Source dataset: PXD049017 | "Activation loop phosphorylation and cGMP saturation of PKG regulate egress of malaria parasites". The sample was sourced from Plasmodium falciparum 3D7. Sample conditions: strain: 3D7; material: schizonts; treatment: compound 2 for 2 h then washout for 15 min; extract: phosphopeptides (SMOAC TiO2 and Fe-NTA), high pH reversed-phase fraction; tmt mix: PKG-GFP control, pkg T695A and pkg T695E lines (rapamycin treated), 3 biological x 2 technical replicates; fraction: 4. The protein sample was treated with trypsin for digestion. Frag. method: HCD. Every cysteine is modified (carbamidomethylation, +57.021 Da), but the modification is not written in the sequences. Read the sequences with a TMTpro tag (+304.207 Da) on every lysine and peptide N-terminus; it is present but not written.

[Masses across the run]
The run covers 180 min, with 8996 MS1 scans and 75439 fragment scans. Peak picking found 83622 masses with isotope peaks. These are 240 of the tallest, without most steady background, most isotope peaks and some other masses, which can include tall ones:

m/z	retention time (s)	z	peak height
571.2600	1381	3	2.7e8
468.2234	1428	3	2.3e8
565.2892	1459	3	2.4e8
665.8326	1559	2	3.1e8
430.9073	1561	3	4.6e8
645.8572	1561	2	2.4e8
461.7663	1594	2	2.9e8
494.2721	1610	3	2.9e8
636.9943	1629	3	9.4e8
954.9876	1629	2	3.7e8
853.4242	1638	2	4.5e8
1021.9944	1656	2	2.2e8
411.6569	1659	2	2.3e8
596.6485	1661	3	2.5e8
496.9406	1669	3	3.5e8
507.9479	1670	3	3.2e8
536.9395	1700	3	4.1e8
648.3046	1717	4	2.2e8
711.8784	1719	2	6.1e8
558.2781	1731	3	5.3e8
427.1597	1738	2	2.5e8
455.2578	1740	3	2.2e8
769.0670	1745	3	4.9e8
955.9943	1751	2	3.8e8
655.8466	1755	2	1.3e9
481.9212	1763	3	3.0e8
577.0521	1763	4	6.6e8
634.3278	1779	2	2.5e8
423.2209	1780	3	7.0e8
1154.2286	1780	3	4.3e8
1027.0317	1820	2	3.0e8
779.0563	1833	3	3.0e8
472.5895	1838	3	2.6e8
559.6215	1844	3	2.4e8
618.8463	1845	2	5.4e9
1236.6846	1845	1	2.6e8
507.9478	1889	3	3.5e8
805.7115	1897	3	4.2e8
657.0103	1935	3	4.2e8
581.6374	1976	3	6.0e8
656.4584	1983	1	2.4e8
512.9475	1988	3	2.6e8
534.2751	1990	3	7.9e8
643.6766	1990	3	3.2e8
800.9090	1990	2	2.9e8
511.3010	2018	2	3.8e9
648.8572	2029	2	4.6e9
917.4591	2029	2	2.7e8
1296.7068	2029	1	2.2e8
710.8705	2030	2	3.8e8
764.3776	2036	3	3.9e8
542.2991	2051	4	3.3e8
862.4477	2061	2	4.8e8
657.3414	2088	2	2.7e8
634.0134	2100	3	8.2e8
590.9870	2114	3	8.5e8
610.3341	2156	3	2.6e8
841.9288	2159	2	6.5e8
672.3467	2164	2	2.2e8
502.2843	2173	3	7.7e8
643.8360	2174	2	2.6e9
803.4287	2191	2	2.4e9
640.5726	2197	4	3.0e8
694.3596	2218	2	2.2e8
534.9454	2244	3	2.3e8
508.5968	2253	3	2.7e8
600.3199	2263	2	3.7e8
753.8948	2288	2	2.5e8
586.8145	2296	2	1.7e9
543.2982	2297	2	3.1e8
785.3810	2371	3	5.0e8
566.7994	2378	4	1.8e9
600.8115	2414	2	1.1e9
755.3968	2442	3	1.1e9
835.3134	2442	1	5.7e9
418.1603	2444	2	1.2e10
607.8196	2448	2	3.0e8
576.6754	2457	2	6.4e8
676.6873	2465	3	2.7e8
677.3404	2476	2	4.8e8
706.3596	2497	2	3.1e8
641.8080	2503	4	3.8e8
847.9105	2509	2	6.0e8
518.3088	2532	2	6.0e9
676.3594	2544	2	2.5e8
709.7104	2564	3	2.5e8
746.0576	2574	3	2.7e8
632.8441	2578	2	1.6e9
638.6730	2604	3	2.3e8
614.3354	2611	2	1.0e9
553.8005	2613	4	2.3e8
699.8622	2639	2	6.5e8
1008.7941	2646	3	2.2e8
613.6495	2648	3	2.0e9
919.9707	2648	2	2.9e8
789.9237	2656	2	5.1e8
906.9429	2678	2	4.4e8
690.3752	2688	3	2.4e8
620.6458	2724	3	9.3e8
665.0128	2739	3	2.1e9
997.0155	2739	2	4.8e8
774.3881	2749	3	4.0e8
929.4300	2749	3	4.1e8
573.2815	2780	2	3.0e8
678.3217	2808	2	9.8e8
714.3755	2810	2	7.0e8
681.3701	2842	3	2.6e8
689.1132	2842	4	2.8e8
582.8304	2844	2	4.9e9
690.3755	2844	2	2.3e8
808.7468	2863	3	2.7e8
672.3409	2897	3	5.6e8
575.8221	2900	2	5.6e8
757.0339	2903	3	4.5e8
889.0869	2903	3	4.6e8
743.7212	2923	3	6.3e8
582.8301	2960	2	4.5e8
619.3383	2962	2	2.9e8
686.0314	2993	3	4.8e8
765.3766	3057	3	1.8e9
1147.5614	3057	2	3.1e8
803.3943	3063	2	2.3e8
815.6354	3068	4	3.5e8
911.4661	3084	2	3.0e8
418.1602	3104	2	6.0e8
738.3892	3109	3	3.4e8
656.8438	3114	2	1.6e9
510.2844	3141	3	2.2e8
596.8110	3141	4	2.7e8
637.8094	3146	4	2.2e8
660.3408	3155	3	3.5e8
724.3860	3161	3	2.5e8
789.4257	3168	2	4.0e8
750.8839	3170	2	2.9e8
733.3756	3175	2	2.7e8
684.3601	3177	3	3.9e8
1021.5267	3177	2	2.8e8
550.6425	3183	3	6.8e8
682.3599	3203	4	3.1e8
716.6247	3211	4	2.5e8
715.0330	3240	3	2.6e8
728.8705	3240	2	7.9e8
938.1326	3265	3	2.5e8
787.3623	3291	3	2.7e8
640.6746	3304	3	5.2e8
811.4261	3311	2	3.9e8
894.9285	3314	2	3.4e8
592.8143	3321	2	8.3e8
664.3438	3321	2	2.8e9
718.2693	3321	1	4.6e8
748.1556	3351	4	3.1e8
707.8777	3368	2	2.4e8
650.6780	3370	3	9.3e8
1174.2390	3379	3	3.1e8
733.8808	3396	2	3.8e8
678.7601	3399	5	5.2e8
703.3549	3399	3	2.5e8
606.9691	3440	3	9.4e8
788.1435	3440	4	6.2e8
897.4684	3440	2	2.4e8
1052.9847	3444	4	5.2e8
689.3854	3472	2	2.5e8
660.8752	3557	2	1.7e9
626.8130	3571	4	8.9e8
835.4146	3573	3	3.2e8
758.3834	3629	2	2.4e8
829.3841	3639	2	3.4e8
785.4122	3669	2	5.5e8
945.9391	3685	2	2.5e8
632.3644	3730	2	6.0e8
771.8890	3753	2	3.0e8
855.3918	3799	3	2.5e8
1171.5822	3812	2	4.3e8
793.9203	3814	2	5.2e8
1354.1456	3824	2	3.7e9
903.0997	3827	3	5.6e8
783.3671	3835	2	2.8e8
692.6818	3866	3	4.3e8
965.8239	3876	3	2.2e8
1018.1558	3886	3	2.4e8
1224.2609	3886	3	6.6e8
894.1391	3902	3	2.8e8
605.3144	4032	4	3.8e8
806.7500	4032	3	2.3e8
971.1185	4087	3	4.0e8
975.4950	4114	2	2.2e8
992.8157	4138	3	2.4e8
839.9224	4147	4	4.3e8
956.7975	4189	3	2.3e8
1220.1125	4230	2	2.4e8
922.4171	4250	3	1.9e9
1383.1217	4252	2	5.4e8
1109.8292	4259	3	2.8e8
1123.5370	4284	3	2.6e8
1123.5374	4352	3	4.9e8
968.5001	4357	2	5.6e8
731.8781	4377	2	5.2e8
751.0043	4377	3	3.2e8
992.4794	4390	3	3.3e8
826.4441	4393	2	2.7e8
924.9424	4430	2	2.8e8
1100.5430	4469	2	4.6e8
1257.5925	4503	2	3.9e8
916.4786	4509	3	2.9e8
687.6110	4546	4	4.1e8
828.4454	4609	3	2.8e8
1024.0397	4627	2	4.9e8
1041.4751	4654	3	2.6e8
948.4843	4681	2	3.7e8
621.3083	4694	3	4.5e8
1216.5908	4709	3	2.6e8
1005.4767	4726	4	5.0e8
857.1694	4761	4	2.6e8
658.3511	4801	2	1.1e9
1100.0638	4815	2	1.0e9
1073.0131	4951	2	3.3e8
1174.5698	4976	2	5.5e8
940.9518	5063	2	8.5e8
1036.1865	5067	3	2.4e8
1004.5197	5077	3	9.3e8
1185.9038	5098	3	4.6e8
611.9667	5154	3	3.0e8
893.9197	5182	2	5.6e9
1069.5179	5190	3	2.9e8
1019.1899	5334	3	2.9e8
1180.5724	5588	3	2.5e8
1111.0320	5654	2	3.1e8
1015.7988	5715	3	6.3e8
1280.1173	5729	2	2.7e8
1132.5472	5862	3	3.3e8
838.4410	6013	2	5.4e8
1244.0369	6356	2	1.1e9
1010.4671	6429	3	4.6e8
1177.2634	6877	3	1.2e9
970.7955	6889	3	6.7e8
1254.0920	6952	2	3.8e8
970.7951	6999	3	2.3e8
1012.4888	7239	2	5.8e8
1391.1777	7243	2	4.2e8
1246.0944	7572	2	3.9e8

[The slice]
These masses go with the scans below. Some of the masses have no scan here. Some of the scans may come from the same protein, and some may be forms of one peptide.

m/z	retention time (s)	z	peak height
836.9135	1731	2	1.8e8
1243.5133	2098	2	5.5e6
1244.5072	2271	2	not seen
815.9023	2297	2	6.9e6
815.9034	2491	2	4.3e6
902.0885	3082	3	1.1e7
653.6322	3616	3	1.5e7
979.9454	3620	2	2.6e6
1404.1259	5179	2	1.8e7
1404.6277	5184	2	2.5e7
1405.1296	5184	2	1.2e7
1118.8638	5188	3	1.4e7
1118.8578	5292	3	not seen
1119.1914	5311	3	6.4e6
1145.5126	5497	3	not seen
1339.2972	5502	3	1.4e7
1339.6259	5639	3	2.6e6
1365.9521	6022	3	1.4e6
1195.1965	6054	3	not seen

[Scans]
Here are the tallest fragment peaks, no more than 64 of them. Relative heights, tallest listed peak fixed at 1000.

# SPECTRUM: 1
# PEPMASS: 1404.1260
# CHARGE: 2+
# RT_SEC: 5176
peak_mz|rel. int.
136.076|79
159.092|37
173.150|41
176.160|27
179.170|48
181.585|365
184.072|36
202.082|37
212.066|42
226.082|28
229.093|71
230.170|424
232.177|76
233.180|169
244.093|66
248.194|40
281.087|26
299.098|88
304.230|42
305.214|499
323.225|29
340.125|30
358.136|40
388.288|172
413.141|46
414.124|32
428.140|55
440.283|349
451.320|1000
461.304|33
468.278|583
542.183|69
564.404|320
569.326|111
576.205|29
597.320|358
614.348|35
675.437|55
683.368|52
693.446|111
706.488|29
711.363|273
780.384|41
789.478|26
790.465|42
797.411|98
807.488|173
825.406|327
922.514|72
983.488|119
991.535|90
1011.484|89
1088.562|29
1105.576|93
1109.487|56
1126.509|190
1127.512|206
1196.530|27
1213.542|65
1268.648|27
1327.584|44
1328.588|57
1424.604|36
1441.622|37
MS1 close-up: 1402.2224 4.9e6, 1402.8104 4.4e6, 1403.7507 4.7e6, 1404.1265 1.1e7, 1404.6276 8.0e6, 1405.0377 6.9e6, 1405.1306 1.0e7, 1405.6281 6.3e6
Candidate: YENNWDSNNYNS[+79.9663]DNEIK
Confidence: 99%
Competing matches: n/a
Source protein: Rhoptry neck protein 2 (PF3D7_1452000, Q8IKV6)
Fragment ions: 136.076 -> immonium Y; 159.092 -> immonium W; 184.072 -> int SN-H2O; 202.082 -> int SN; 226.082 -> int EN-H2O; 229.093 -> int NN; 244.093 -> int EN; 305.214 -> tag ion; 340.125 -> int ENN-H2O; 358.136 -> int ENN; 440.283 -> a1+; 451.320 -> y1+; 468.278 -> b1+; 564.404 -> y2+; 569.326 -> a2+; 597.320 -> b2+; 675.437 -> y3-H2O+; 683.368 -> a3+; 693.446 -> y3+; 711.363 -> b3+; 789.478 -> y4-H2O+; 790.465 -> y4-NH3+; 797.411 -> a4+; 807.488 -> y4+; 825.406 -> b4+; 922.514 -> y5+; 983.488 -> a5+; 991.535 -> y6-H3PO4+; 1011.484 -> b5+; 1105.576 -> y7-H3PO4+; 1109.487 -> b6-NH3+; 1126.509 -> b6+; 1127.512 -> b6+ M+1; 1213.542 -> b7+; 1268.648 -> y8-H3PO4+; 1327.584 -> b8+; 1328.588 -> b8+ M+1; 1424.604 -> b9-NH3+; 1441.622 -> b9+

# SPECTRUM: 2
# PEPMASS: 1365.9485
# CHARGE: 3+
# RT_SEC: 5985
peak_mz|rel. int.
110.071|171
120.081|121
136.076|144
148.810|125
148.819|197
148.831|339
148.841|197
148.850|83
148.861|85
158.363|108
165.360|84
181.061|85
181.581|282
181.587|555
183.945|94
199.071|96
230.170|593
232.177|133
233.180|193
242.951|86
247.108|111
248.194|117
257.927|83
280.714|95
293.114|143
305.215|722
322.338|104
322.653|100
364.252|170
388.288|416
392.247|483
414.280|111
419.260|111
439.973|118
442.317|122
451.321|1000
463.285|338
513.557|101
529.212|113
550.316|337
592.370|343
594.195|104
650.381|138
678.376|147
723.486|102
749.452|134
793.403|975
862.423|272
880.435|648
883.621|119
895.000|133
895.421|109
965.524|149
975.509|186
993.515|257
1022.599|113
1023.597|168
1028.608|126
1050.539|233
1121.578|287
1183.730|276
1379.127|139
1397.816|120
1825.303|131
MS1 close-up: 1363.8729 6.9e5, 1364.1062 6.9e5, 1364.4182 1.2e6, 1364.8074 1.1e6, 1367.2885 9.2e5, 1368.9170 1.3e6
Candidate: SASQDSLGAGFS[+79.9663]DS[+79.9663]DSDSEYEVVDGENKK
Confidence: 20%
Competing matches: SASQDSLGAGFS[+79.9663]DSDS[+79.9663]DSEYEVVDGENKK (20%); SASQDSLGAGFSDS[+79.9663]DS[+79.9663]DSEYEVVDGENKK (15%); SASQDSLGAGFS[+79.9663]DSDSDS[+79.9663]EYEVVDGENKK (15%); another sequence or form (30%)
These differ only in where the modification sits.
Source protein: Rhoptry neck protein 2 (PF3D7_1452000, Q8IKV6), if the peptide is right
Fragment ions (top candidate): 120.081 -> immonium F; 136.076 -> immonium Y; 293.114 -> int EY; 305.215 -> tag ion; 364.252 -> a1+; 392.247 -> b1+; 442.317 -> y2++; 451.321 -> y1+; 463.285 -> b2+; 550.316 -> b3+; 592.370 -> y5++; 650.381 -> a4+; 678.376 -> b4+; 793.403 -> b5+; 862.423 -> b6-H2O+; 880.435 -> b6+; 883.621 -> y2+; 895.000 -> y10++; 965.524 -> a7+; 975.509 -> b7-H2O+; 993.515 -> b7+; 1050.539 -> b8+; 1121.578 -> b9+; 1183.730 -> y5+; 1397.816 -> y7+

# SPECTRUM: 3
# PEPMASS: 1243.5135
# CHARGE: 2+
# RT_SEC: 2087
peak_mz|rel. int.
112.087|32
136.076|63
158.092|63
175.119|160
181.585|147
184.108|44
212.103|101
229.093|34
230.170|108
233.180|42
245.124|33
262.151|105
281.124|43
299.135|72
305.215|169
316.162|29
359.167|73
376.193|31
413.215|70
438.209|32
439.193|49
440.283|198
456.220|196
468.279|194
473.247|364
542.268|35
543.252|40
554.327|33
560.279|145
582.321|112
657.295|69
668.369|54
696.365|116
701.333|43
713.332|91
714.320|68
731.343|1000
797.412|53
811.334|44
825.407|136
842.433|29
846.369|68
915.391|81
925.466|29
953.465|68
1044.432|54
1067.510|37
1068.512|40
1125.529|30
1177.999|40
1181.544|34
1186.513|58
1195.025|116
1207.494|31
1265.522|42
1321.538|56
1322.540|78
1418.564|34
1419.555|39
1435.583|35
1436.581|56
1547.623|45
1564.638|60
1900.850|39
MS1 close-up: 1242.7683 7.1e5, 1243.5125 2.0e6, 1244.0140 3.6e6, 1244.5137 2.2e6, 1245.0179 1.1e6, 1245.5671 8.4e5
Candidate: YNNEQNGGYES[+79.9663]DGNSPNSR
Confidence: 99%
Competing matches: n/a
Source protein: Rhoptry neck protein 2 (PF3D7_1452000, Q8IKV6)
Fragment ions: 112.087 -> immonium R-NH3; 136.076 -> immonium Y; 158.092 -> y1-NH3+; 175.119 -> y1+; 184.108 -> int PN-CO; 212.103 -> int PN; 229.093 -> int NN; 245.124 -> y2-NH3+; 262.151 -> y2+; 281.124 -> int NSP-H2O; 299.135 -> int NSP; 305.215 -> tag ion; 359.167 -> y3-NH3+; 376.193 -> y3+; 440.283 -> a1+; 456.220 -> y4-NH3+; 468.279 -> b1+; 473.247 -> y4+; 542.268 -> y5-H2O+; 543.252 -> y5-NH3+; 554.327 -> a2+; 560.279 -> y5+; 582.321 -> b2+; 657.295 -> y6-NH3+; 668.369 -> a3+; 696.365 -> b3+; 713.332 -> y7-H2O+; 714.320 -> y7-NH3+; 731.343 -> y7+; 797.412 -> a4+; 825.407 -> b4+; 846.369 -> y8+; 915.391 -> y9-H3PO4+; 925.466 -> a5+; 953.465 -> b5+; 1044.432 -> y10-H3PO4+; 1067.510 -> b6+; 1068.512 -> b6+ M+1; 1181.544 -> b8+; 1207.494 -> y11-H3PO4+; 1321.538 -> y13-H3PO4+; 1322.540 -> y13-H3PO4+ M+1; 1435.583 -> y14-H3PO4+; 1436.581 -> y14-H3PO4+ M+1

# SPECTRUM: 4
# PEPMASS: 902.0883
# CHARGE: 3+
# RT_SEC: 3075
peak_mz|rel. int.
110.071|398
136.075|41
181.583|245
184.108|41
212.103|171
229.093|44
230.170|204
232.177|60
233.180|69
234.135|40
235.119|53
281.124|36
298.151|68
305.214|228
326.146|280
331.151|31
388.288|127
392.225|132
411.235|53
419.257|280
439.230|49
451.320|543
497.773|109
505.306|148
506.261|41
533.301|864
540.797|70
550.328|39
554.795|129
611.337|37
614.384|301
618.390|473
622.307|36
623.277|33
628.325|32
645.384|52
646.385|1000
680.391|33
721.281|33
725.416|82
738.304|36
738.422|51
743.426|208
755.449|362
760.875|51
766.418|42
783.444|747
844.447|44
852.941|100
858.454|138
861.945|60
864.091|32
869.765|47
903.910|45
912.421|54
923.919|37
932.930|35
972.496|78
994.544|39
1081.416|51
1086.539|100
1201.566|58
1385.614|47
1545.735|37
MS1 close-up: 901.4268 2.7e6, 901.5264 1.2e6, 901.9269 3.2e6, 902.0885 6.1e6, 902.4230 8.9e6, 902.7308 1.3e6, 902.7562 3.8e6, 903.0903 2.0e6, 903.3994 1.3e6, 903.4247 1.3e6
Candidate: NNIHPNNIS[+79.9663]DDNNDEYK
Confidence: 99%
Competing matches: n/a
Source protein: Structural maintenance of chromosomes protein 6, putative (PF3D7_0525200, Q8I3L3)
Fragment ions: 110.071 -> immonium H; 136.075 -> immonium Y; 184.108 -> int PN-CO; 212.103 -> int PN; 229.093 -> int NN; 235.119 -> int HP; 305.214 -> tag ion; 326.146 -> int PNN; 392.225 -> b4++; 419.257 -> b1+; 439.230 -> int PNNI; 451.320 -> y1+; 497.773 -> b6++; 505.306 -> a2+; 533.301 -> b2+; 554.795 -> b7++; 611.337 -> b8++; 614.384 -> y2+; 618.390 -> a3+; 646.385 -> b3+; 725.416 -> y3-H2O+; 743.426 -> y3+; 755.449 -> a4+; 760.875 -> b11-H3PO4++; 766.418 -> b4-NH3+; 783.444 -> b4+; 858.454 -> y4+; 912.421 -> y13-H3PO4++; 972.496 -> y5+; 994.544 -> b6+; 1086.539 -> y6+; 1201.566 -> y7+; 1385.614 -> y9-H3PO4+

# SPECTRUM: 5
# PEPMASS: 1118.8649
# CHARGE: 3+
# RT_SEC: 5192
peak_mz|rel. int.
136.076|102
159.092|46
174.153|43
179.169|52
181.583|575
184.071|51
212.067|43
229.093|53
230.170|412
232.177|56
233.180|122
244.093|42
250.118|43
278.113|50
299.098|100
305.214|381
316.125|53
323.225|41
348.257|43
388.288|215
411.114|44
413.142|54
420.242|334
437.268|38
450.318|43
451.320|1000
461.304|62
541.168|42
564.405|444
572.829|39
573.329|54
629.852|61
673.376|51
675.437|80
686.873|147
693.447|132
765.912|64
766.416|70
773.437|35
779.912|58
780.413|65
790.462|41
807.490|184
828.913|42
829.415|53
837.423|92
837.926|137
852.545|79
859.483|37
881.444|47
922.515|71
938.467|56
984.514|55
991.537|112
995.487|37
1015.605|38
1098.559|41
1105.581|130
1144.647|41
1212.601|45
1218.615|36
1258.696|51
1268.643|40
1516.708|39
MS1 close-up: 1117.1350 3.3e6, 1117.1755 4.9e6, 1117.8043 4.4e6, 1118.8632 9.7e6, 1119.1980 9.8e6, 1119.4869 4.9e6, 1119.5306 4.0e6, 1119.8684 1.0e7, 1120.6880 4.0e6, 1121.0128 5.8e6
Against scan 1, the neutral mass is about 547.34 Da heavier. Shared peaks include scan 1's y1+, y2+, y3+, y4+ and y5+. Shifted by that mass: that scan's b1+ to 1015.605 (b3+ here), b2+ to 1144.647 (b4+ here), b3+ to 1258.696 (b5+ here).
Candidate: DKYENNWDSNNYNS[+79.9663]DNEIK
Confidence: 99%
Competing matches: n/a
Source protein: Rhoptry neck protein 2 (PF3D7_1452000, Q8IKV6)
Fragment ions: 136.076 -> immonium Y; 159.092 -> immonium W; 229.093 -> int NN; 244.093 -> int EN; 250.118 -> int NY-CO; 278.113 -> int NY; 305.214 -> tag ion; 316.125 -> int SNN; 420.242 -> b1+; 451.320 -> y1+; 564.405 -> y2+; 572.829 -> b4++; 573.329 -> b4++ M+1; 629.852 -> b5++; 675.437 -> y3-H2O+; 686.873 -> b6++; 693.447 -> y3+; 779.912 -> b7++; 780.413 -> b7++ M+1; 790.462 -> y4-NH3+; 807.490 -> y4+; 828.913 -> b8-NH3++; 829.415 -> b8-NH3++ M+1; 837.423 -> b8++; 837.926 -> b8++ M+1; 852.545 -> b2+; 922.515 -> y5+; 991.537 -> y6-H3PO4+; 1015.605 -> b3+; 1105.581 -> y7-H3PO4+; 1144.647 -> b4+; 1258.696 -> b5+; 1268.643 -> y8-H3PO4+

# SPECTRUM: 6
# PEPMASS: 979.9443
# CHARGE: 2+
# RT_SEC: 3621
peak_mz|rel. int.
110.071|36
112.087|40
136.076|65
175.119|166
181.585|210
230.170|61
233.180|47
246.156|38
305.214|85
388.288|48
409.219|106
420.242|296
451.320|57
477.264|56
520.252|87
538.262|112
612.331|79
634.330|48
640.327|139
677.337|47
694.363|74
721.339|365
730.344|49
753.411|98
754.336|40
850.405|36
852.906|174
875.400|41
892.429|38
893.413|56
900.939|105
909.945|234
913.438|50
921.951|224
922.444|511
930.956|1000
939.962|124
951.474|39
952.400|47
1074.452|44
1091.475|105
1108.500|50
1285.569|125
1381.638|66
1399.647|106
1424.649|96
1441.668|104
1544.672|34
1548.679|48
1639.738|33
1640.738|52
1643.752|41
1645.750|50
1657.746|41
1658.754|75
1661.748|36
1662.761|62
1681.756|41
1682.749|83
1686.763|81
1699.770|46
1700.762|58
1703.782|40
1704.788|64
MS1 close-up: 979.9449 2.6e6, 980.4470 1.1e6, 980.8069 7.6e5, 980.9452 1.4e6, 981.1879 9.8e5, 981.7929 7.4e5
Candidate: DGYLS[+79.9663]ESEREYAR
Confidence: 85%
Competing matches: DGYLSES[+79.9663]EREYAR (15%)
These differ only in where the modification sits.
Source protein: Rhoptry neck protein 2 (PF3D7_1452000, Q8IKV6)
Fragment ions (top candidate): 112.087 -> immonium R-NH3; 136.076 -> immonium Y; 175.119 -> y1+; 246.156 -> y2+; 305.214 -> tag ion; 409.219 -> y3+; 420.242 -> b1+; 477.264 -> b2+; 520.252 -> y4-H2O+; 538.262 -> y4+; 612.331 -> a3+; 640.327 -> b3+; 677.337 -> y5-NH3+; 694.363 -> y5+; 721.339 -> y12-H3PO4++; 753.411 -> b4+; 892.429 -> y7-H2O+; 893.413 -> y7-NH3+; 930.956 -> parent-H3PO4++; 951.474 -> b6-H3PO4+; 1108.500 -> y9-H3PO4+; 1441.668 -> y12-H3PO4+

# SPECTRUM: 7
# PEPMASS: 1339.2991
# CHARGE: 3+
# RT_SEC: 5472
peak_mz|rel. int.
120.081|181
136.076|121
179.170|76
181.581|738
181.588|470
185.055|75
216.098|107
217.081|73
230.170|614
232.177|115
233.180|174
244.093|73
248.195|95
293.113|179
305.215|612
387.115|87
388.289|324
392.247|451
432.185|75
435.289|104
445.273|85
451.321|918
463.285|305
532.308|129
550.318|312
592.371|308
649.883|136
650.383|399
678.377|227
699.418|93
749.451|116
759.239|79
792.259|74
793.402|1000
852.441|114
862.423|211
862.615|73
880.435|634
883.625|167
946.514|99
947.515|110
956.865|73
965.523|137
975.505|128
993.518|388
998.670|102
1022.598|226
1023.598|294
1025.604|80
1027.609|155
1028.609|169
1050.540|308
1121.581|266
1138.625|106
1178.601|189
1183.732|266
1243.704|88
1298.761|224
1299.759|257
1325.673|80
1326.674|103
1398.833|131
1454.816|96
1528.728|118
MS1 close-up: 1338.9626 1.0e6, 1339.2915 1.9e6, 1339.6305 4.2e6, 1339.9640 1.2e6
Candidate: SASQDSLGAGFSDS[+79.9663]DSDSEYEVVDGENKK
Confidence: 30%
Competing matches: SASQDSLGAGFSDSDS[+79.9663]DSEYEVVDGENKK (25%); SASQDSLGAGFS[+79.9663]DSDSDSEYEVVDGENKK (20%); SASQDSLGAGFSDSDSDS[+79.9663]EYEVVDGENKK (20%)
These differ only in where the modification sits.
Source protein: Rhoptry neck protein 2 (PF3D7_1452000, Q8IKV6)
Fragment ions (top candidate): 120.081 -> immonium F; 136.076 -> immonium Y; 216.098 -> int SQ; 217.081 -> int SE; 244.093 -> int QD; 293.113 -> int EY; 305.215 -> tag ion; 392.247 -> b1+; 435.289 -> a2+; 445.273 -> b2-H2O+; 451.321 -> y1+; 463.285 -> b2+; 532.308 -> b3-H2O+; 550.318 -> b3+; 592.371 -> y5++; 649.883 -> y6++; 650.383 -> a4+; 678.377 -> b4+; 699.418 -> y7++; 793.402 -> b5+; 852.441 -> a6+; 862.423 -> b6-H2O+; 880.435 -> b6+; 883.625 -> y2+; 965.523 -> a7+; 975.505 -> b7-H2O+; 993.518 -> b7+; 1050.540 -> b8+; 1121.581 -> b9+; 1178.601 -> b10+; 1183.732 -> y5+; 1298.761 -> y6+; 1299.759 -> y6+ M+1; 1325.673 -> b11+; 1326.674 -> b11+ M+1

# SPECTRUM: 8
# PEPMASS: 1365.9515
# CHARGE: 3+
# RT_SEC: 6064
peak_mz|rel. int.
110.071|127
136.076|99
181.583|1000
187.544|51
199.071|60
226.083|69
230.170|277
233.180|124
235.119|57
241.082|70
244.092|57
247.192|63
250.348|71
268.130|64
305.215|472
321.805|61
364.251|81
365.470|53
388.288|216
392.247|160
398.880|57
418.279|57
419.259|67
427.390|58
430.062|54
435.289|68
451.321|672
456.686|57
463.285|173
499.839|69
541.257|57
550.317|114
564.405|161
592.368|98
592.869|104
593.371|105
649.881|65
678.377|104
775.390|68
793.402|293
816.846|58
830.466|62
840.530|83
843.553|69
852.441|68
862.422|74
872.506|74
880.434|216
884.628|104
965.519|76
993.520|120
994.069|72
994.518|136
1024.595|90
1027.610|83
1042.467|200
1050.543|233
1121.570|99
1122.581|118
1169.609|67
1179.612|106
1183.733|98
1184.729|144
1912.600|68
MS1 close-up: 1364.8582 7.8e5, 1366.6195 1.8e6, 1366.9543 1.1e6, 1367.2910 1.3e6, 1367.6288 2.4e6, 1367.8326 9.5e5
Candidate: SASQDSLGAGFS[+79.9663]DS[+79.9663]DSDSEYEVVDGENKK
Confidence: 15%
Competing matches: SASQDSLGAGFS[+79.9663]DSDS[+79.9663]DSEYEVVDGENKK (10%); SASQDSLGAGFSDS[+79.9663]DS[+79.9663]DSEYEVVDGENKK (10%); SASQDSLGAGFS[+79.9663]DSDSDS[+79.9663]EYEVVDGENKK (10%); another sequence or form (55%)
These differ only in where the modification sits.
Source protein: Rhoptry neck protein 2 (PF3D7_1452000, Q8IKV6), if the peptide is right
Fragment ions (top candidate): 136.076 -> immonium Y; 305.215 -> tag ion; 364.251 -> a1+; 392.247 -> b1+; 435.289 -> a2+; 451.321 -> y1+; 463.285 -> b2+; 550.317 -> b3+; 592.368 -> y5++; 592.869 -> y5++ M+1; 593.371 -> y5++ M+2; 649.881 -> y6++; 678.377 -> b4+; 775.390 -> b5-H2O+; 793.402 -> b5+; 852.441 -> a6+; 862.422 -> b6-H2O+; 880.434 -> b6+; 965.519 -> a7+; 993.520 -> b7+; 994.518 -> y12-NH3++; 1050.543 -> b8+; 1121.570 -> b9+; 1122.581 -> b9+ M+1; 1183.733 -> y5+

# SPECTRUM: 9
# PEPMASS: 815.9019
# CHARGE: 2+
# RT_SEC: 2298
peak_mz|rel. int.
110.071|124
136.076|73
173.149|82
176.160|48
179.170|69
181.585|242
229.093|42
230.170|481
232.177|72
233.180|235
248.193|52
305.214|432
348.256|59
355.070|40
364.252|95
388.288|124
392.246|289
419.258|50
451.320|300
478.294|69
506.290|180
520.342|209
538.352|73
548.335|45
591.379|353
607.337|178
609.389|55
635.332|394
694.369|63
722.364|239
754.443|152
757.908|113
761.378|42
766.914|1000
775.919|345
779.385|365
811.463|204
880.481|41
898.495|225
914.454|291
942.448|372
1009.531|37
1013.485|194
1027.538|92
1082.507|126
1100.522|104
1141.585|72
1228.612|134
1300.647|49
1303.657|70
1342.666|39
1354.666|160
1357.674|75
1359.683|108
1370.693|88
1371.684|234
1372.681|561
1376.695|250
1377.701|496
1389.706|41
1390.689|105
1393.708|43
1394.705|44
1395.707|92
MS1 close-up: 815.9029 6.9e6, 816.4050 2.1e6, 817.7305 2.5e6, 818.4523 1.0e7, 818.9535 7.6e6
Candidate: SNESGYAS[+79.9663]K
Confidence: 99%
Competing matches: n/a
Source protein: Rhoptry neck protein 2 (PF3D7_1452000, Q8IKV6)
Fragment ions: 136.076 -> immonium Y; 305.214 -> tag ion; 364.252 -> a1+; 392.246 -> b1+; 451.320 -> y1+; 478.294 -> a2+; 506.290 -> b2+; 520.342 -> y2-H3PO4+; 591.379 -> y3-H3PO4+; 607.337 -> a3+; 635.332 -> b3+; 694.369 -> a4+; 722.364 -> b4+; 754.443 -> y4-H3PO4+; 761.378 -> b5-H2O+; 766.914 -> parent-H3PO4++; 779.385 -> b5+; 811.463 -> y5-H3PO4+; 898.495 -> y6-H3PO4+; 914.454 -> a6+; 942.448 -> b6+; 1013.485 -> b7+; 1027.538 -> y7-H3PO4+; 1082.507 -> b8-H3PO4+; 1141.585 -> y8-H3PO4+

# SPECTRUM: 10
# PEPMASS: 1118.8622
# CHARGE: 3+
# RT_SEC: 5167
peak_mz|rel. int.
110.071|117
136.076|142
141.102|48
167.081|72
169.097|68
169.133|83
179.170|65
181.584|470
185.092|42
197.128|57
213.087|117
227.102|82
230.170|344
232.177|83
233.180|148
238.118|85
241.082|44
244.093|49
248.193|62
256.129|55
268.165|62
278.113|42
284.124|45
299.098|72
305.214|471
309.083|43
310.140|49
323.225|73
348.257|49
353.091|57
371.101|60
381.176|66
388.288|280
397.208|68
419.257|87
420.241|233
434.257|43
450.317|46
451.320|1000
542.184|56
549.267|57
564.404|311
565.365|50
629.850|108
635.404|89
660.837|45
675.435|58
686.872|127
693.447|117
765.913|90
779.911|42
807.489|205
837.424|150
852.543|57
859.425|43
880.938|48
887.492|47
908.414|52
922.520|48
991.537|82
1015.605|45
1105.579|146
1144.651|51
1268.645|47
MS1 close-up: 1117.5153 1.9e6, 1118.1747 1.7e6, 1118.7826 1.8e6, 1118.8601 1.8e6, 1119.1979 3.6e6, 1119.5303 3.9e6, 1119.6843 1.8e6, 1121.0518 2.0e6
The same precursor as scan 5 and at about the same time. Recurring here: that scan's b6++, b7++, b8++, y1+, y2+, y3+, y4+ and y5+.
Candidate: DKYENNWDSNNYNS[+79.9663]DNEIK
Confidence: 99%
Competing matches: n/a
Source protein: Rhoptry neck protein 2 (PF3D7_1452000, Q8IKV6)
Fragment ions: 136.076 -> immonium Y; 244.093 -> int EN; 278.113 -> int NY; 305.214 -> tag ion; 420.241 -> b1+; 451.320 -> y1+; 564.404 -> y2+; 629.850 -> b5++; 675.435 -> y3-H2O+; 686.872 -> b6++; 693.447 -> y3+; 779.911 -> b7++; 807.489 -> y4+; 837.424 -> b8++; 852.543 -> b2+; 880.938 -> b9++; 922.520 -> y5+; 991.537 -> y6-H3PO4+; 1015.605 -> b3+; 1105.579 -> y7-H3PO4+; 1144.651 -> b4+; 1268.645 -> y8-H3PO4+

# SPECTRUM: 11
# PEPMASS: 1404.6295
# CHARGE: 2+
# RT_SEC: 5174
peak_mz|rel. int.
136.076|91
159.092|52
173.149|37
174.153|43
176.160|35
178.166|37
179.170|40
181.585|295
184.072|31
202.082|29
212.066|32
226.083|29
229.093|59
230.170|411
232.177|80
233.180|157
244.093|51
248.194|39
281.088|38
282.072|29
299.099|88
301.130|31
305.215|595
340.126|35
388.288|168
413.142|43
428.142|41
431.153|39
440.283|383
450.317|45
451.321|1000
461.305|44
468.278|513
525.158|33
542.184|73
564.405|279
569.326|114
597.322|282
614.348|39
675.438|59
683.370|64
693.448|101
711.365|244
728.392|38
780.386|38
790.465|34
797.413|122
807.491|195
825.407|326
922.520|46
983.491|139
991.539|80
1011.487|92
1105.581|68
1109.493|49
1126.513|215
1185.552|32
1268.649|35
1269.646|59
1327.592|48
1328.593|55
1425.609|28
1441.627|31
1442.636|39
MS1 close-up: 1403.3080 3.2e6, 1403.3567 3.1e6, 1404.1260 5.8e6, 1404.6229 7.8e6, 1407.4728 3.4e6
Candidate: YENNWDSNNYNS[+79.9663]DNEIK at M+1
Confidence: 99%
Competing matches: n/a
Source protein: Rhoptry neck protein 2 (PF3D7_1452000, Q8IKV6)
Fragment ions: 136.076 -> immonium Y; 159.092 -> immonium W; 184.072 -> int SN-H2O; 202.082 -> int SN; 226.083 -> int EN-H2O; 229.093 -> int NN; 244.093 -> int EN; 301.130 -> int NW; 305.215 -> tag ion; 431.153 -> int DSNN; 440.283 -> a1+; 451.321 -> y1+; 468.278 -> b1+; 564.405 -> y2+; 569.326 -> a2+; 597.322 -> b2+; 675.438 -> y3-H2O+; 683.370 -> a3+; 693.448 -> y3+; 711.365 -> b3+; 790.465 -> y4-NH3+; 797.413 -> a4+; 807.491 -> y4+; 825.407 -> b4+; 922.520 -> y5+; 983.491 -> a5+; 991.539 -> y6-H3PO4+; 1011.487 -> b5+; 1105.581 -> y7-H3PO4+; 1109.493 -> b6-NH3+; 1126.513 -> b6+; 1185.552 -> y7-H2O+; 1268.649 -> y8-H3PO4+; 1269.646 -> y8-H3PO4+ M+1; 1327.592 -> b8+; 1328.593 -> b8+ M+1; 1441.627 -> b9+; 1442.636 -> b9+ M+1

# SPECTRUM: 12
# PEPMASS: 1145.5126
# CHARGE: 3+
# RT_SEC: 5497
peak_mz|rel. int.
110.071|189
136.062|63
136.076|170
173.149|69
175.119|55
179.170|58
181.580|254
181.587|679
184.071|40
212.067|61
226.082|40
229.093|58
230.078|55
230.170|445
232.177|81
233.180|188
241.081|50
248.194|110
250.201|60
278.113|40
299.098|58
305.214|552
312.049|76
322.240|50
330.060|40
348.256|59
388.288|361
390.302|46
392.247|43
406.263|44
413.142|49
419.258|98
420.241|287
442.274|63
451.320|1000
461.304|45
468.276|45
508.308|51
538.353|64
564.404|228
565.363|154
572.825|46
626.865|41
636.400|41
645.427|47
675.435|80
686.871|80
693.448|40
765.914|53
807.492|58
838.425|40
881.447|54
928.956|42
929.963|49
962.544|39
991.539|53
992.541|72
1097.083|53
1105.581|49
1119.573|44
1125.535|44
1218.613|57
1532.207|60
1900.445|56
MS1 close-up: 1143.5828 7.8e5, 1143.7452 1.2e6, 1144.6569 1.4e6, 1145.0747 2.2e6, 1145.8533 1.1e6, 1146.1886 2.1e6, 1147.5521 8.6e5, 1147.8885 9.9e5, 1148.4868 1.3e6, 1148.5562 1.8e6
Against scan 5, this peptide measures about 79.94 Da heavier. The peaks in common include that scan's b1+, b4++, b6++, y1+, y2+, y3+ and y4+.
Candidate: DKYENNWDS[+79.9663]NNYNS[+79.9663]DNEIK
Confidence: 90%
Competing matches: n/a
Source protein: Rhoptry neck protein 2 (PF3D7_1452000, Q8IKV6)
Fragment ions: 136.076 -> immonium Y; 305.214 -> tag ion; 392.247 -> a1+; 420.241 -> b1+; 451.320 -> y1+; 508.308 -> b3++; 564.404 -> y2+; 572.825 -> b4++; 675.435 -> y3-H2O+; 686.871 -> b6++; 693.448 -> y3+; 807.492 -> y4+; 928.956 -> b10-H3PO4++; 991.539 -> y6-H3PO4+; 1105.581 -> y7-H3PO4+

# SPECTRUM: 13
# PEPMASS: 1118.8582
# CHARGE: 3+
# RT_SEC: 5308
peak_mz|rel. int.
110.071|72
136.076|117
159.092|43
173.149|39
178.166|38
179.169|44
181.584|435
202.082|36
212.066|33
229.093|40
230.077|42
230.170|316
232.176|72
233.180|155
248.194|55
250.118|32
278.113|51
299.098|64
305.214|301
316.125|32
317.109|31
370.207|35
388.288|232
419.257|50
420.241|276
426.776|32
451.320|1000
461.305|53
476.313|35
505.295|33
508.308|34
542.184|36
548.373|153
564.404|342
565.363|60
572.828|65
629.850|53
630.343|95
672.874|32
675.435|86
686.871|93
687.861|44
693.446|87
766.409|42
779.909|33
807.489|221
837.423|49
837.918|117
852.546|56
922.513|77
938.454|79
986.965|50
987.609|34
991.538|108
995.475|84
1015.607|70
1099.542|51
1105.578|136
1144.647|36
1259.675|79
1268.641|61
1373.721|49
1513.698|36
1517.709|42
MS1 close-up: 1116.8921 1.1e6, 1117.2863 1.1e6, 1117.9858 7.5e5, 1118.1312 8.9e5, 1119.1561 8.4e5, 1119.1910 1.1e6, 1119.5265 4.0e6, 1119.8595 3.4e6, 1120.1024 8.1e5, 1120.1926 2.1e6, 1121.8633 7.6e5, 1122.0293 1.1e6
The same precursor as scan 10, but 2 min later. Recurring here: that scan's b6++, b7++, b8++, y1+, y2+, y3+, y4+ and y5+.
Candidate: DKYENNWDSNNYNS[+79.9663]DNEIK
Confidence: 99%
Competing matches: n/a
Source protein: Rhoptry neck protein 2 (PF3D7_1452000, Q8IKV6)
Fragment ions: 136.076 -> immonium Y; 159.092 -> immonium W; 202.082 -> int SN; 229.093 -> int NN; 230.077 -> int DN; 250.118 -> int NY-CO; 278.113 -> int NY; 299.098 -> int DSN-H2O; 305.214 -> tag ion; 316.125 -> int SNN; 317.109 -> int DSN; 420.241 -> b1+; 426.776 -> b2++; 451.320 -> y1+; 508.308 -> b3++; 564.404 -> y2+; 572.828 -> b4++; 629.850 -> b5++; 675.435 -> y3-H2O+; 686.871 -> b6++; 693.446 -> y3+; 779.909 -> b7++; 807.489 -> y4+; 837.423 -> b8++; 852.546 -> b2+; 922.513 -> y5+; 987.609 -> a3+; 991.538 -> y6-H3PO4+; 1015.607 -> b3+; 1105.578 -> y7-H3PO4+; 1144.647 -> b4+; 1268.641 -> y8-H3PO4+

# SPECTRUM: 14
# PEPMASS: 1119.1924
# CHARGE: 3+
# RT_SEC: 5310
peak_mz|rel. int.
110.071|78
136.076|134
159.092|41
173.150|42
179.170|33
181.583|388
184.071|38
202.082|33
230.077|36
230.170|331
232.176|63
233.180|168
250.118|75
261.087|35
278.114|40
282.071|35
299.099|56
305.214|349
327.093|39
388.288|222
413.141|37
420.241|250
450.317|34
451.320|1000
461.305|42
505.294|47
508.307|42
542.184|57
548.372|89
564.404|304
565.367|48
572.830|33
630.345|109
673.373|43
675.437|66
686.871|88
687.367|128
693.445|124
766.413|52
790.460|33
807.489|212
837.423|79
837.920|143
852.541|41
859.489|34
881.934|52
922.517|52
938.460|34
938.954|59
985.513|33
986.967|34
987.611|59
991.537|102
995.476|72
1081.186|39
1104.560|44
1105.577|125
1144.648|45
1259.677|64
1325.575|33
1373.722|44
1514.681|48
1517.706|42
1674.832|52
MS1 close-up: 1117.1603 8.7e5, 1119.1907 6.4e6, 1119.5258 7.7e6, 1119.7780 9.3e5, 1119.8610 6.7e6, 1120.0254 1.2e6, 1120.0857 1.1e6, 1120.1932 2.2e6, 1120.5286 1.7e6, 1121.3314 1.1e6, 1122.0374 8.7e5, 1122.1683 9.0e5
Compared with scan 5, this peptide measures about 0.98 Da heavier. Recurring here: scan 5's b2+, b4+, b4++, y1+, y2+, y3+, y4+ and y5+. Shifted by that mass, divided by the ion's charge: scan 5's b5+ to 1259.677, b5++ to 630.345, b6++ to 687.367, b8++ to 837.920.
Candidate: DKYEN[+0.9840]NWDS[+79.9663]NNYNSDNEIK
Confidence: 85%
Competing matches: another sequence or form (15%)
Source protein: Rhoptry neck protein 2 (PF3D7_1452000, Q8IKV6)
Fragment ions: 136.076 -> immonium Y; 159.092 -> immonium W; 184.071 -> int NS-H2O; 202.082 -> int NS; 230.077 -> int N[+0.9840]N; 250.118 -> int NY-CO; 278.114 -> int NY; 305.214 -> tag ion; 420.241 -> b1+; 451.320 -> y1+; 508.307 -> b3++; 564.404 -> y2+; 572.830 -> b4++; 630.345 -> b5++; 675.437 -> y3-H2O+; 687.367 -> b6++; 693.445 -> y3+; 790.460 -> y4-NH3+; 807.489 -> y4+; 837.920 -> b8++; 852.541 -> b2+; 922.517 -> y5+; 987.611 -> a3+; 991.537 -> y6-H2O+; 1105.577 -> y7-H2O+; 1144.648 -> b4+; 1259.677 -> b5+; 1373.722 -> b6+; 1674.832 -> b8+

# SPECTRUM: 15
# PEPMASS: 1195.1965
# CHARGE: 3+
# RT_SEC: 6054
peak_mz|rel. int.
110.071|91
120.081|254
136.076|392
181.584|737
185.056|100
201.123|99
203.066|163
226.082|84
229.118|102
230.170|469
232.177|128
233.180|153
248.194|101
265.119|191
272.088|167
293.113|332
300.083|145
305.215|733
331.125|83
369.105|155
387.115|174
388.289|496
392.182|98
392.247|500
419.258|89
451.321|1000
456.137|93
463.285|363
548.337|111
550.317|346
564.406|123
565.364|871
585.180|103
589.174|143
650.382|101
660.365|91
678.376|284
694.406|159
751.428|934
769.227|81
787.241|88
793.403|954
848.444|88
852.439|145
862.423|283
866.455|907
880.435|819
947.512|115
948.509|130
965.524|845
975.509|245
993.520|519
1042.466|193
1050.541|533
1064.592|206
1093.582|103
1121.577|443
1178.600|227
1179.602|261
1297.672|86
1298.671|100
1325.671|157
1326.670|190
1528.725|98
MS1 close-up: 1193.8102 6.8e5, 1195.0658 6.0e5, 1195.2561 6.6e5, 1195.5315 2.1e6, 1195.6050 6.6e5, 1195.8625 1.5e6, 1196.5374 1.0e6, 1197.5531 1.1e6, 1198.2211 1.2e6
Candidate: SASQDSLGAGFSDSDSDS[+79.9663]EYEVVDGENK
Confidence: 30%
Competing matches: SASQDSLGAGFSDS[+79.9663]DSDSEYEVVDGENK (25%); SASQDSLGAGFSDSDS[+79.9663]DSEYEVVDGENK (25%); SASQDSLGAGFS[+79.9663]DSDSDSEYEVVDGENK (15%)
These differ only in where the modification sits.
Source protein: Rhoptry neck protein 2 (PF3D7_1452000, Q8IKV6)
Fragment ions (top candidate): 120.081 -> immonium F; 136.076 -> immonium Y; 185.056 -> int DS-H2O; 201.123 -> int SL; 203.066 -> int DS; 229.118 -> int EV; 265.119 -> int EY-CO; 293.113 -> int EY; 305.215 -> tag ion; 331.125 -> int SQD; 392.182 -> int YEV; 392.247 -> b1+; 451.321 -> y1+; 463.285 -> b2+; 548.337 -> y2-NH3+; 550.317 -> b3+; 565.364 -> y2+; 650.382 -> a4+; 660.365 -> b4-H2O+; 678.376 -> b4+; 694.406 -> y3+; 751.428 -> y4+; 793.403 -> b5+; 848.444 -> y5-H2O+; 852.439 -> a6+; 862.423 -> b6-H2O+; 866.455 -> y5+; 880.435 -> b6+; 947.512 -> y6-H2O+; 948.509 -> y6-H2O+ M+1; 965.524 -> y6+; 975.509 -> b7-H2O+; 993.520 -> b7+; 1050.541 -> b8+; 1064.592 -> y7+; 1093.582 -> a9+; 1121.577 -> b9+; 1178.600 -> b10+; 1179.602 -> b10+ M+1; 1297.672 -> a11+; 1298.671 -> a11+ M+1; 1325.671 -> b11+; 1326.670 -> b11+ M+1

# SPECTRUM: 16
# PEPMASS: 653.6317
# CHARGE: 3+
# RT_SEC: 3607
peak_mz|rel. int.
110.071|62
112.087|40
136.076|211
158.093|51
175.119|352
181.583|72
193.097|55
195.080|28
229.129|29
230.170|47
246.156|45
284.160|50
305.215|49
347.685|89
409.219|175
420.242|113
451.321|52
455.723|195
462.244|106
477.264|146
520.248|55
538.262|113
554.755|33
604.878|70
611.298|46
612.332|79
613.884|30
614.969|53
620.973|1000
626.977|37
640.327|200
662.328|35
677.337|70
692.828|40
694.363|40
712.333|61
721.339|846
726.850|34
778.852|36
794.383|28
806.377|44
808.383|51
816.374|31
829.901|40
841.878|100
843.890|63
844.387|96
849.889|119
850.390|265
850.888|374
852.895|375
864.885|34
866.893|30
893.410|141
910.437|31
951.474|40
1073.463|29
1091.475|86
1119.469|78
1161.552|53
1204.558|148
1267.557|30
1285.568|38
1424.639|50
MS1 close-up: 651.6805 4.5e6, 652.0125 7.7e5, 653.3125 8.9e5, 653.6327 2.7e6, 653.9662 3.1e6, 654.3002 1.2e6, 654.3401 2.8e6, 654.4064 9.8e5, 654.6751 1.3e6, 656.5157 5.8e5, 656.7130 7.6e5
Same neutral mass as scan 6, at another charge and at about the same time. The peaks in common include that scan's b1+, b2+, b3+, y1+, y2+, y3+, y4+ and y5+.
Candidate: DGYLS[+79.9663]ESEREYAR
Confidence: 99%
Competing matches: n/a
Source protein: Rhoptry neck protein 2 (PF3D7_1452000, Q8IKV6)
Fragment ions: 112.087 -> immonium R-NH3; 136.076 -> immonium Y; 158.093 -> y1-NH3+; 175.119 -> y1+; 229.129 -> y2-NH3+; 246.156 -> y2+; 305.215 -> tag ion; 347.685 -> y5++; 409.219 -> y3+; 420.242 -> b1+; 455.723 -> y7++; 477.264 -> b2+; 520.248 -> y8++; 538.262 -> y4+; 554.755 -> y9-H3PO4++; 611.298 -> y10-H3PO4++; 612.332 -> a3+; 620.973 -> parent-H3PO4+++; 640.327 -> b3+; 662.328 -> b9-H3PO4++; 677.337 -> y5-NH3+; 692.828 -> y11-H3PO4++; 694.363 -> y5+; 721.339 -> y12-H3PO4++; 726.850 -> b10-H3PO4++; 806.377 -> y6-NH3+; 808.383 -> b11-H3PO4++; 893.410 -> y7-NH3+; 910.437 -> y7+; 951.474 -> b6-H3PO4+

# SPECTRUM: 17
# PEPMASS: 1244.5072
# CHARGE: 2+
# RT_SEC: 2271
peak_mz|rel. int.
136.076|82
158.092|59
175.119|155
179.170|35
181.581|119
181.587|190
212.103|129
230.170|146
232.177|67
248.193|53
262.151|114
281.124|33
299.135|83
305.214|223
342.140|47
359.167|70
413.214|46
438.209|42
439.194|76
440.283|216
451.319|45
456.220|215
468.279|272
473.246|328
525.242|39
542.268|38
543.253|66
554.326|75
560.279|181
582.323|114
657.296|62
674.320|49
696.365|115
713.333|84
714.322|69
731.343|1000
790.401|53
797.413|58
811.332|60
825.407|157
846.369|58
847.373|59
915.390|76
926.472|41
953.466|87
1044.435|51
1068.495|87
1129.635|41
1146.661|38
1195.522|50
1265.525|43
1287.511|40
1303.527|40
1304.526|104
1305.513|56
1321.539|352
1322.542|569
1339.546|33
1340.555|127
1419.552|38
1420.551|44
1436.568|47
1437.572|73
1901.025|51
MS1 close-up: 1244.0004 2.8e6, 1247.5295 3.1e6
Candidate: YNNEQNGGYES[+79.9663]DGNSPNSR at M+2
Confidence: 55%
Competing matches: YNNEQN[+0.9840]GGY[+79.9663]ESDGNSPNSR at M+1 (30%)
Source protein: Rhoptry neck protein 2 (PF3D7_1452000, Q8IKV6)
Fragment ions (top candidate): 136.076 -> immonium Y; 158.092 -> y1-NH3+; 175.119 -> y1+; 212.103 -> int PN; 262.151 -> y2+; 281.124 -> int NSP-H2O; 299.135 -> int NSP; 305.214 -> tag ion; 359.167 -> y3-NH3+; 440.283 -> a1+; 456.220 -> y4-NH3+; 468.279 -> b1+; 473.246 -> y4+; 542.268 -> y5-H2O+; 543.253 -> y5-NH3+; 554.326 -> a2+; 560.279 -> y5+; 582.323 -> b2+; 657.296 -> y6-NH3+; 674.320 -> y6+; 696.365 -> b3+; 713.333 -> y7-H2O+; 714.322 -> y7-NH3+; 731.343 -> y7+; 797.413 -> a4+; 825.407 -> b4+; 846.369 -> y8+; 847.373 -> y8+ M+1; 915.390 -> y9-H3PO4+; 953.466 -> b5+; 1044.435 -> y10-H3PO4+; 1321.539 -> y13-H3PO4+; 1322.542 -> y13-H3PO4+ M+1

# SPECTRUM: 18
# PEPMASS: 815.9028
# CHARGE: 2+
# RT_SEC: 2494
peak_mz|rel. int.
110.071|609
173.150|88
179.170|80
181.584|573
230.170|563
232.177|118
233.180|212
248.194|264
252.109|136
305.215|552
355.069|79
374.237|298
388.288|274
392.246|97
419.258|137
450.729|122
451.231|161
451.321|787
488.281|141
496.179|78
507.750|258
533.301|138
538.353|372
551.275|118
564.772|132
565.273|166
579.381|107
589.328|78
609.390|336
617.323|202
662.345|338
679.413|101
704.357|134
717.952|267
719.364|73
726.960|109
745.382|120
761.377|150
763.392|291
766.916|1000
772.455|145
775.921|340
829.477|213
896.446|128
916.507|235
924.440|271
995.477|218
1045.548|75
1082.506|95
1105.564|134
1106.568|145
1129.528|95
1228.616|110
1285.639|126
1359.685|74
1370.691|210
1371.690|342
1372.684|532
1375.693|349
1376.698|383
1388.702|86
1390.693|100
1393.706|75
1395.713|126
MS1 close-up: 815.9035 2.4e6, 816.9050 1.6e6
Candidate: S[+79.9663]NESGYASK
Confidence: 99%
Competing matches: n/a
Source protein: Rhoptry neck protein 2 (PF3D7_1452000, Q8IKV6)
Fragment ions: 305.215 -> tag ion; 451.321 -> y1+; 488.281 -> b2-H3PO4+; 538.353 -> y2+; 609.390 -> y3+; 617.323 -> b3-H3PO4+; 704.357 -> b4-H3PO4+; 761.377 -> b5-H3PO4+; 766.916 -> parent-H3PO4++; 772.455 -> y4+; 829.477 -> y5+; 916.507 -> y6+; 924.440 -> b6-H3PO4+; 995.477 -> b7-H3PO4+; 1045.548 -> y7+; 1082.506 -> b8-H3PO4+

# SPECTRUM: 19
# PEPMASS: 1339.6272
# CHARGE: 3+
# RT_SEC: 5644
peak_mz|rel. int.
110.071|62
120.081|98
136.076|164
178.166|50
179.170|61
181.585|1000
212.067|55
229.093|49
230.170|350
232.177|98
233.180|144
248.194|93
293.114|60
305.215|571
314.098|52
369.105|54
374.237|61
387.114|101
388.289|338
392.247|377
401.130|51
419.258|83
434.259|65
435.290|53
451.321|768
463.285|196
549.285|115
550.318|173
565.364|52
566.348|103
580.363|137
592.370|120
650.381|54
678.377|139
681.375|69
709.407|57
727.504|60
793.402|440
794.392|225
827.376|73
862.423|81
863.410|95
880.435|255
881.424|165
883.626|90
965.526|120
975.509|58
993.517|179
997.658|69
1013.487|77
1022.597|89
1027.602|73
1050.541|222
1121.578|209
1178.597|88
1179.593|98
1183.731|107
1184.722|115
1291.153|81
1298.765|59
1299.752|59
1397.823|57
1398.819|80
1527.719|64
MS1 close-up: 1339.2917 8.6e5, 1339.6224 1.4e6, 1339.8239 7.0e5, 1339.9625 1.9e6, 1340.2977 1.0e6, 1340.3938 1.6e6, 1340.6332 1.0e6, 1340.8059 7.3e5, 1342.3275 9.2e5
Candidate: SASQDSLGAGFSDSDS[+79.9663]DSEYEVVDGENKK at M+1
Confidence: 30%
Competing matches: SASQDSLGAGFSDS[+79.9663]DSDSEYEVVDGENKK at M+1 (25%); SASQDSLGAGFSDSDSDS[+79.9663]EYEVVDGENKK at M+1 (20%); SASQDSLGAGFS[+79.9663]DSDSDSEYEVVDGENKK at M+1 (15%)
These differ only in where the modification sits.
Source protein: Rhoptry neck protein 2 (PF3D7_1452000, Q8IKV6)
Fragment ions (top candidate): 120.081 -> immonium F; 136.076 -> immonium Y; 293.114 -> int EY; 305.215 -> tag ion; 392.247 -> b1+; 435.290 -> a2+; 451.321 -> y1+; 463.285 -> b2+; 550.318 -> b3+; 592.370 -> y5++; 650.381 -> a4+; 678.377 -> b4+; 793.402 -> b5+; 862.423 -> b6-H2O+; 863.410 -> b6-NH3+; 880.435 -> b6+; 883.626 -> y2+; 965.526 -> a7+; 975.509 -> b7-H2O+; 993.517 -> b7+; 997.658 -> y3+; 1050.541 -> b8+; 1121.578 -> b9+; 1178.597 -> b10+; 1179.593 -> b10+ M+1; 1183.731 -> y5+; 1298.765 -> y6+; 1397.823 -> y7+; 1398.819 -> y7+ M+1; 1527.719 -> b13+

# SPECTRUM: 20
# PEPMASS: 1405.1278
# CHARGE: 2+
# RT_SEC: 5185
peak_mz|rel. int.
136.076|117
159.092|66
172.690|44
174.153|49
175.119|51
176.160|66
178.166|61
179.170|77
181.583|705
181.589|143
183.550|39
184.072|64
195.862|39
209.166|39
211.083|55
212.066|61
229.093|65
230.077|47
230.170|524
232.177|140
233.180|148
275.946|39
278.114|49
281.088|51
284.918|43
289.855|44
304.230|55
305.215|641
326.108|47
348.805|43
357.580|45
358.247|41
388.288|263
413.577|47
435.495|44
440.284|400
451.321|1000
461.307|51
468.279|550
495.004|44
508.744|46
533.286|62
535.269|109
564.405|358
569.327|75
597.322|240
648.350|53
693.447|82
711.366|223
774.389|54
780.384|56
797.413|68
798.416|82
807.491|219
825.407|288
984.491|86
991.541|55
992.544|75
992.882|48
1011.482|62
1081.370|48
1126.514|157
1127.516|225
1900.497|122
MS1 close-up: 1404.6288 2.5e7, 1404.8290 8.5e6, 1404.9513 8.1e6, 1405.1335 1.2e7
Candidate: YENNWDSNNYNS[+79.9663]DNEIK at M+2
Confidence: 75%
Competing matches: YENNWDS[+79.9663]NNYNSDNEIK at M+2 (20%)
These differ only in where the modification sits.
Source protein: Rhoptry neck protein 2 (PF3D7_1452000, Q8IKV6)
Fragment ions (top candidate): 136.076 -> immonium Y; 159.092 -> immonium W; 229.093 -> int NN; 230.077 -> int DN; 278.114 -> int NY; 305.215 -> tag ion; 440.284 -> a1+; 451.321 -> y1+; 468.279 -> b1+; 564.405 -> y2+; 569.327 -> a2+; 597.322 -> b2+; 693.447 -> y3+; 711.366 -> b3+; 797.413 -> a4+; 798.416 -> a4+ M+1; 807.491 -> y4+; 825.407 -> b4+; 991.541 -> y6-H3PO4+; 992.544 -> y6-H3PO4+ M+1; 1011.482 -> b5+; 1126.514 -> b6+; 1127.516 -> b6+ M+1

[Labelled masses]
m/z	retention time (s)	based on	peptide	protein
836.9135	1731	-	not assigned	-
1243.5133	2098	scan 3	YNNEQNGGYES[+79.9663]DGNSPNSR	Rhoptry neck protein 2 (Q8IKV6)
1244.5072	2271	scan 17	YNNEQNGGYES[+79.9663]DGNSPNSR at M+2 (modification uncertain)	Rhoptry neck protein 2 (Q8IKV6)
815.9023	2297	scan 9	SNESGYAS[+79.9663]K	Rhoptry neck protein 2 (Q8IKV6)
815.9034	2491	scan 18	S[+79.9663]NESGYASK	Rhoptry neck protein 2 (Q8IKV6)
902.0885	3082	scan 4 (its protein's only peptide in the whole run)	NNIHPNNIS[+79.9663]DDNNDEYK	Structural maintenance of chromosomes protein 6, putative (Q8I3L3) (rests on one peptide)
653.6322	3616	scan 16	DGYLS[+79.9663]ESEREYAR	Rhoptry neck protein 2 (Q8IKV6)
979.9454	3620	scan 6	DGYLS[+79.9663]ESEREYAR (site uncertain)	Rhoptry neck protein 2 (Q8IKV6)
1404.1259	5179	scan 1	YENNWDSNNYNS[+79.9663]DNEIK	Rhoptry neck protein 2 (Q8IKV6)
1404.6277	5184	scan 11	YENNWDSNNYNS[+79.9663]DNEIK at M+1	Rhoptry neck protein 2 (Q8IKV6)
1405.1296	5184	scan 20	YENNWDSNNYNS[+79.9663]DNEIK at M+2 (site uncertain)	Rhoptry neck protein 2 (Q8IKV6)
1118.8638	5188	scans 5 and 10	DKYENNWDSNNYNS[+79.9663]DNEIK	Rhoptry neck protein 2 (Q8IKV6)
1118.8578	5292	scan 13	DKYENNWDSNNYNS[+79.9663]DNEIK	Rhoptry neck protein 2 (Q8IKV6)
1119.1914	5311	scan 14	DKYEN[+0.9840]NWDS[+79.9663]NNYNSDNEIK	Rhoptry neck protein 2 (Q8IKV6)
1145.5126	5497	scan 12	DKYENNWDS[+79.9663]NNYNS[+79.9663]DNEIK	Rhoptry neck protein 2 (Q8IKV6)
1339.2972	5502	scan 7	SASQDSLGAGFSDS[+79.9663]DSDSEYEVVDGENKK (site uncertain)	Rhoptry neck protein 2 (Q8IKV6)
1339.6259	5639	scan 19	SASQDSLGAGFSDSDS[+79.9663]DSEYEVVDGENKK at M+1 (site uncertain)	Rhoptry neck protein 2 (Q8IKV6)
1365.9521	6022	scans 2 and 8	SASQDSLGAGFS[+79.9663]DS[+79.9663]DSDSEYEVVDGENKK (only a guess)	Rhoptry neck protein 2 (Q8IKV6), if the peptide is right
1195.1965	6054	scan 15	SASQDSLGAGFSDSDSDS[+79.9663]EYEVVDGENK (site uncertain)	Rhoptry neck protein 2 (Q8IKV6)

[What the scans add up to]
- Scans 1, 3, 5, 6, 7, 9, 10, 11, 12, 13, 14, 15, 16, 17, 18, 19 and 20: 7 peptides of Rhoptry neck protein 2 (PF3D7_1452000, Q8IKV6). These scans cover residues 238-256, 764-792, 804-835 and 859-867 of its 2189 residues. Scans 2 and 8 may belong here too.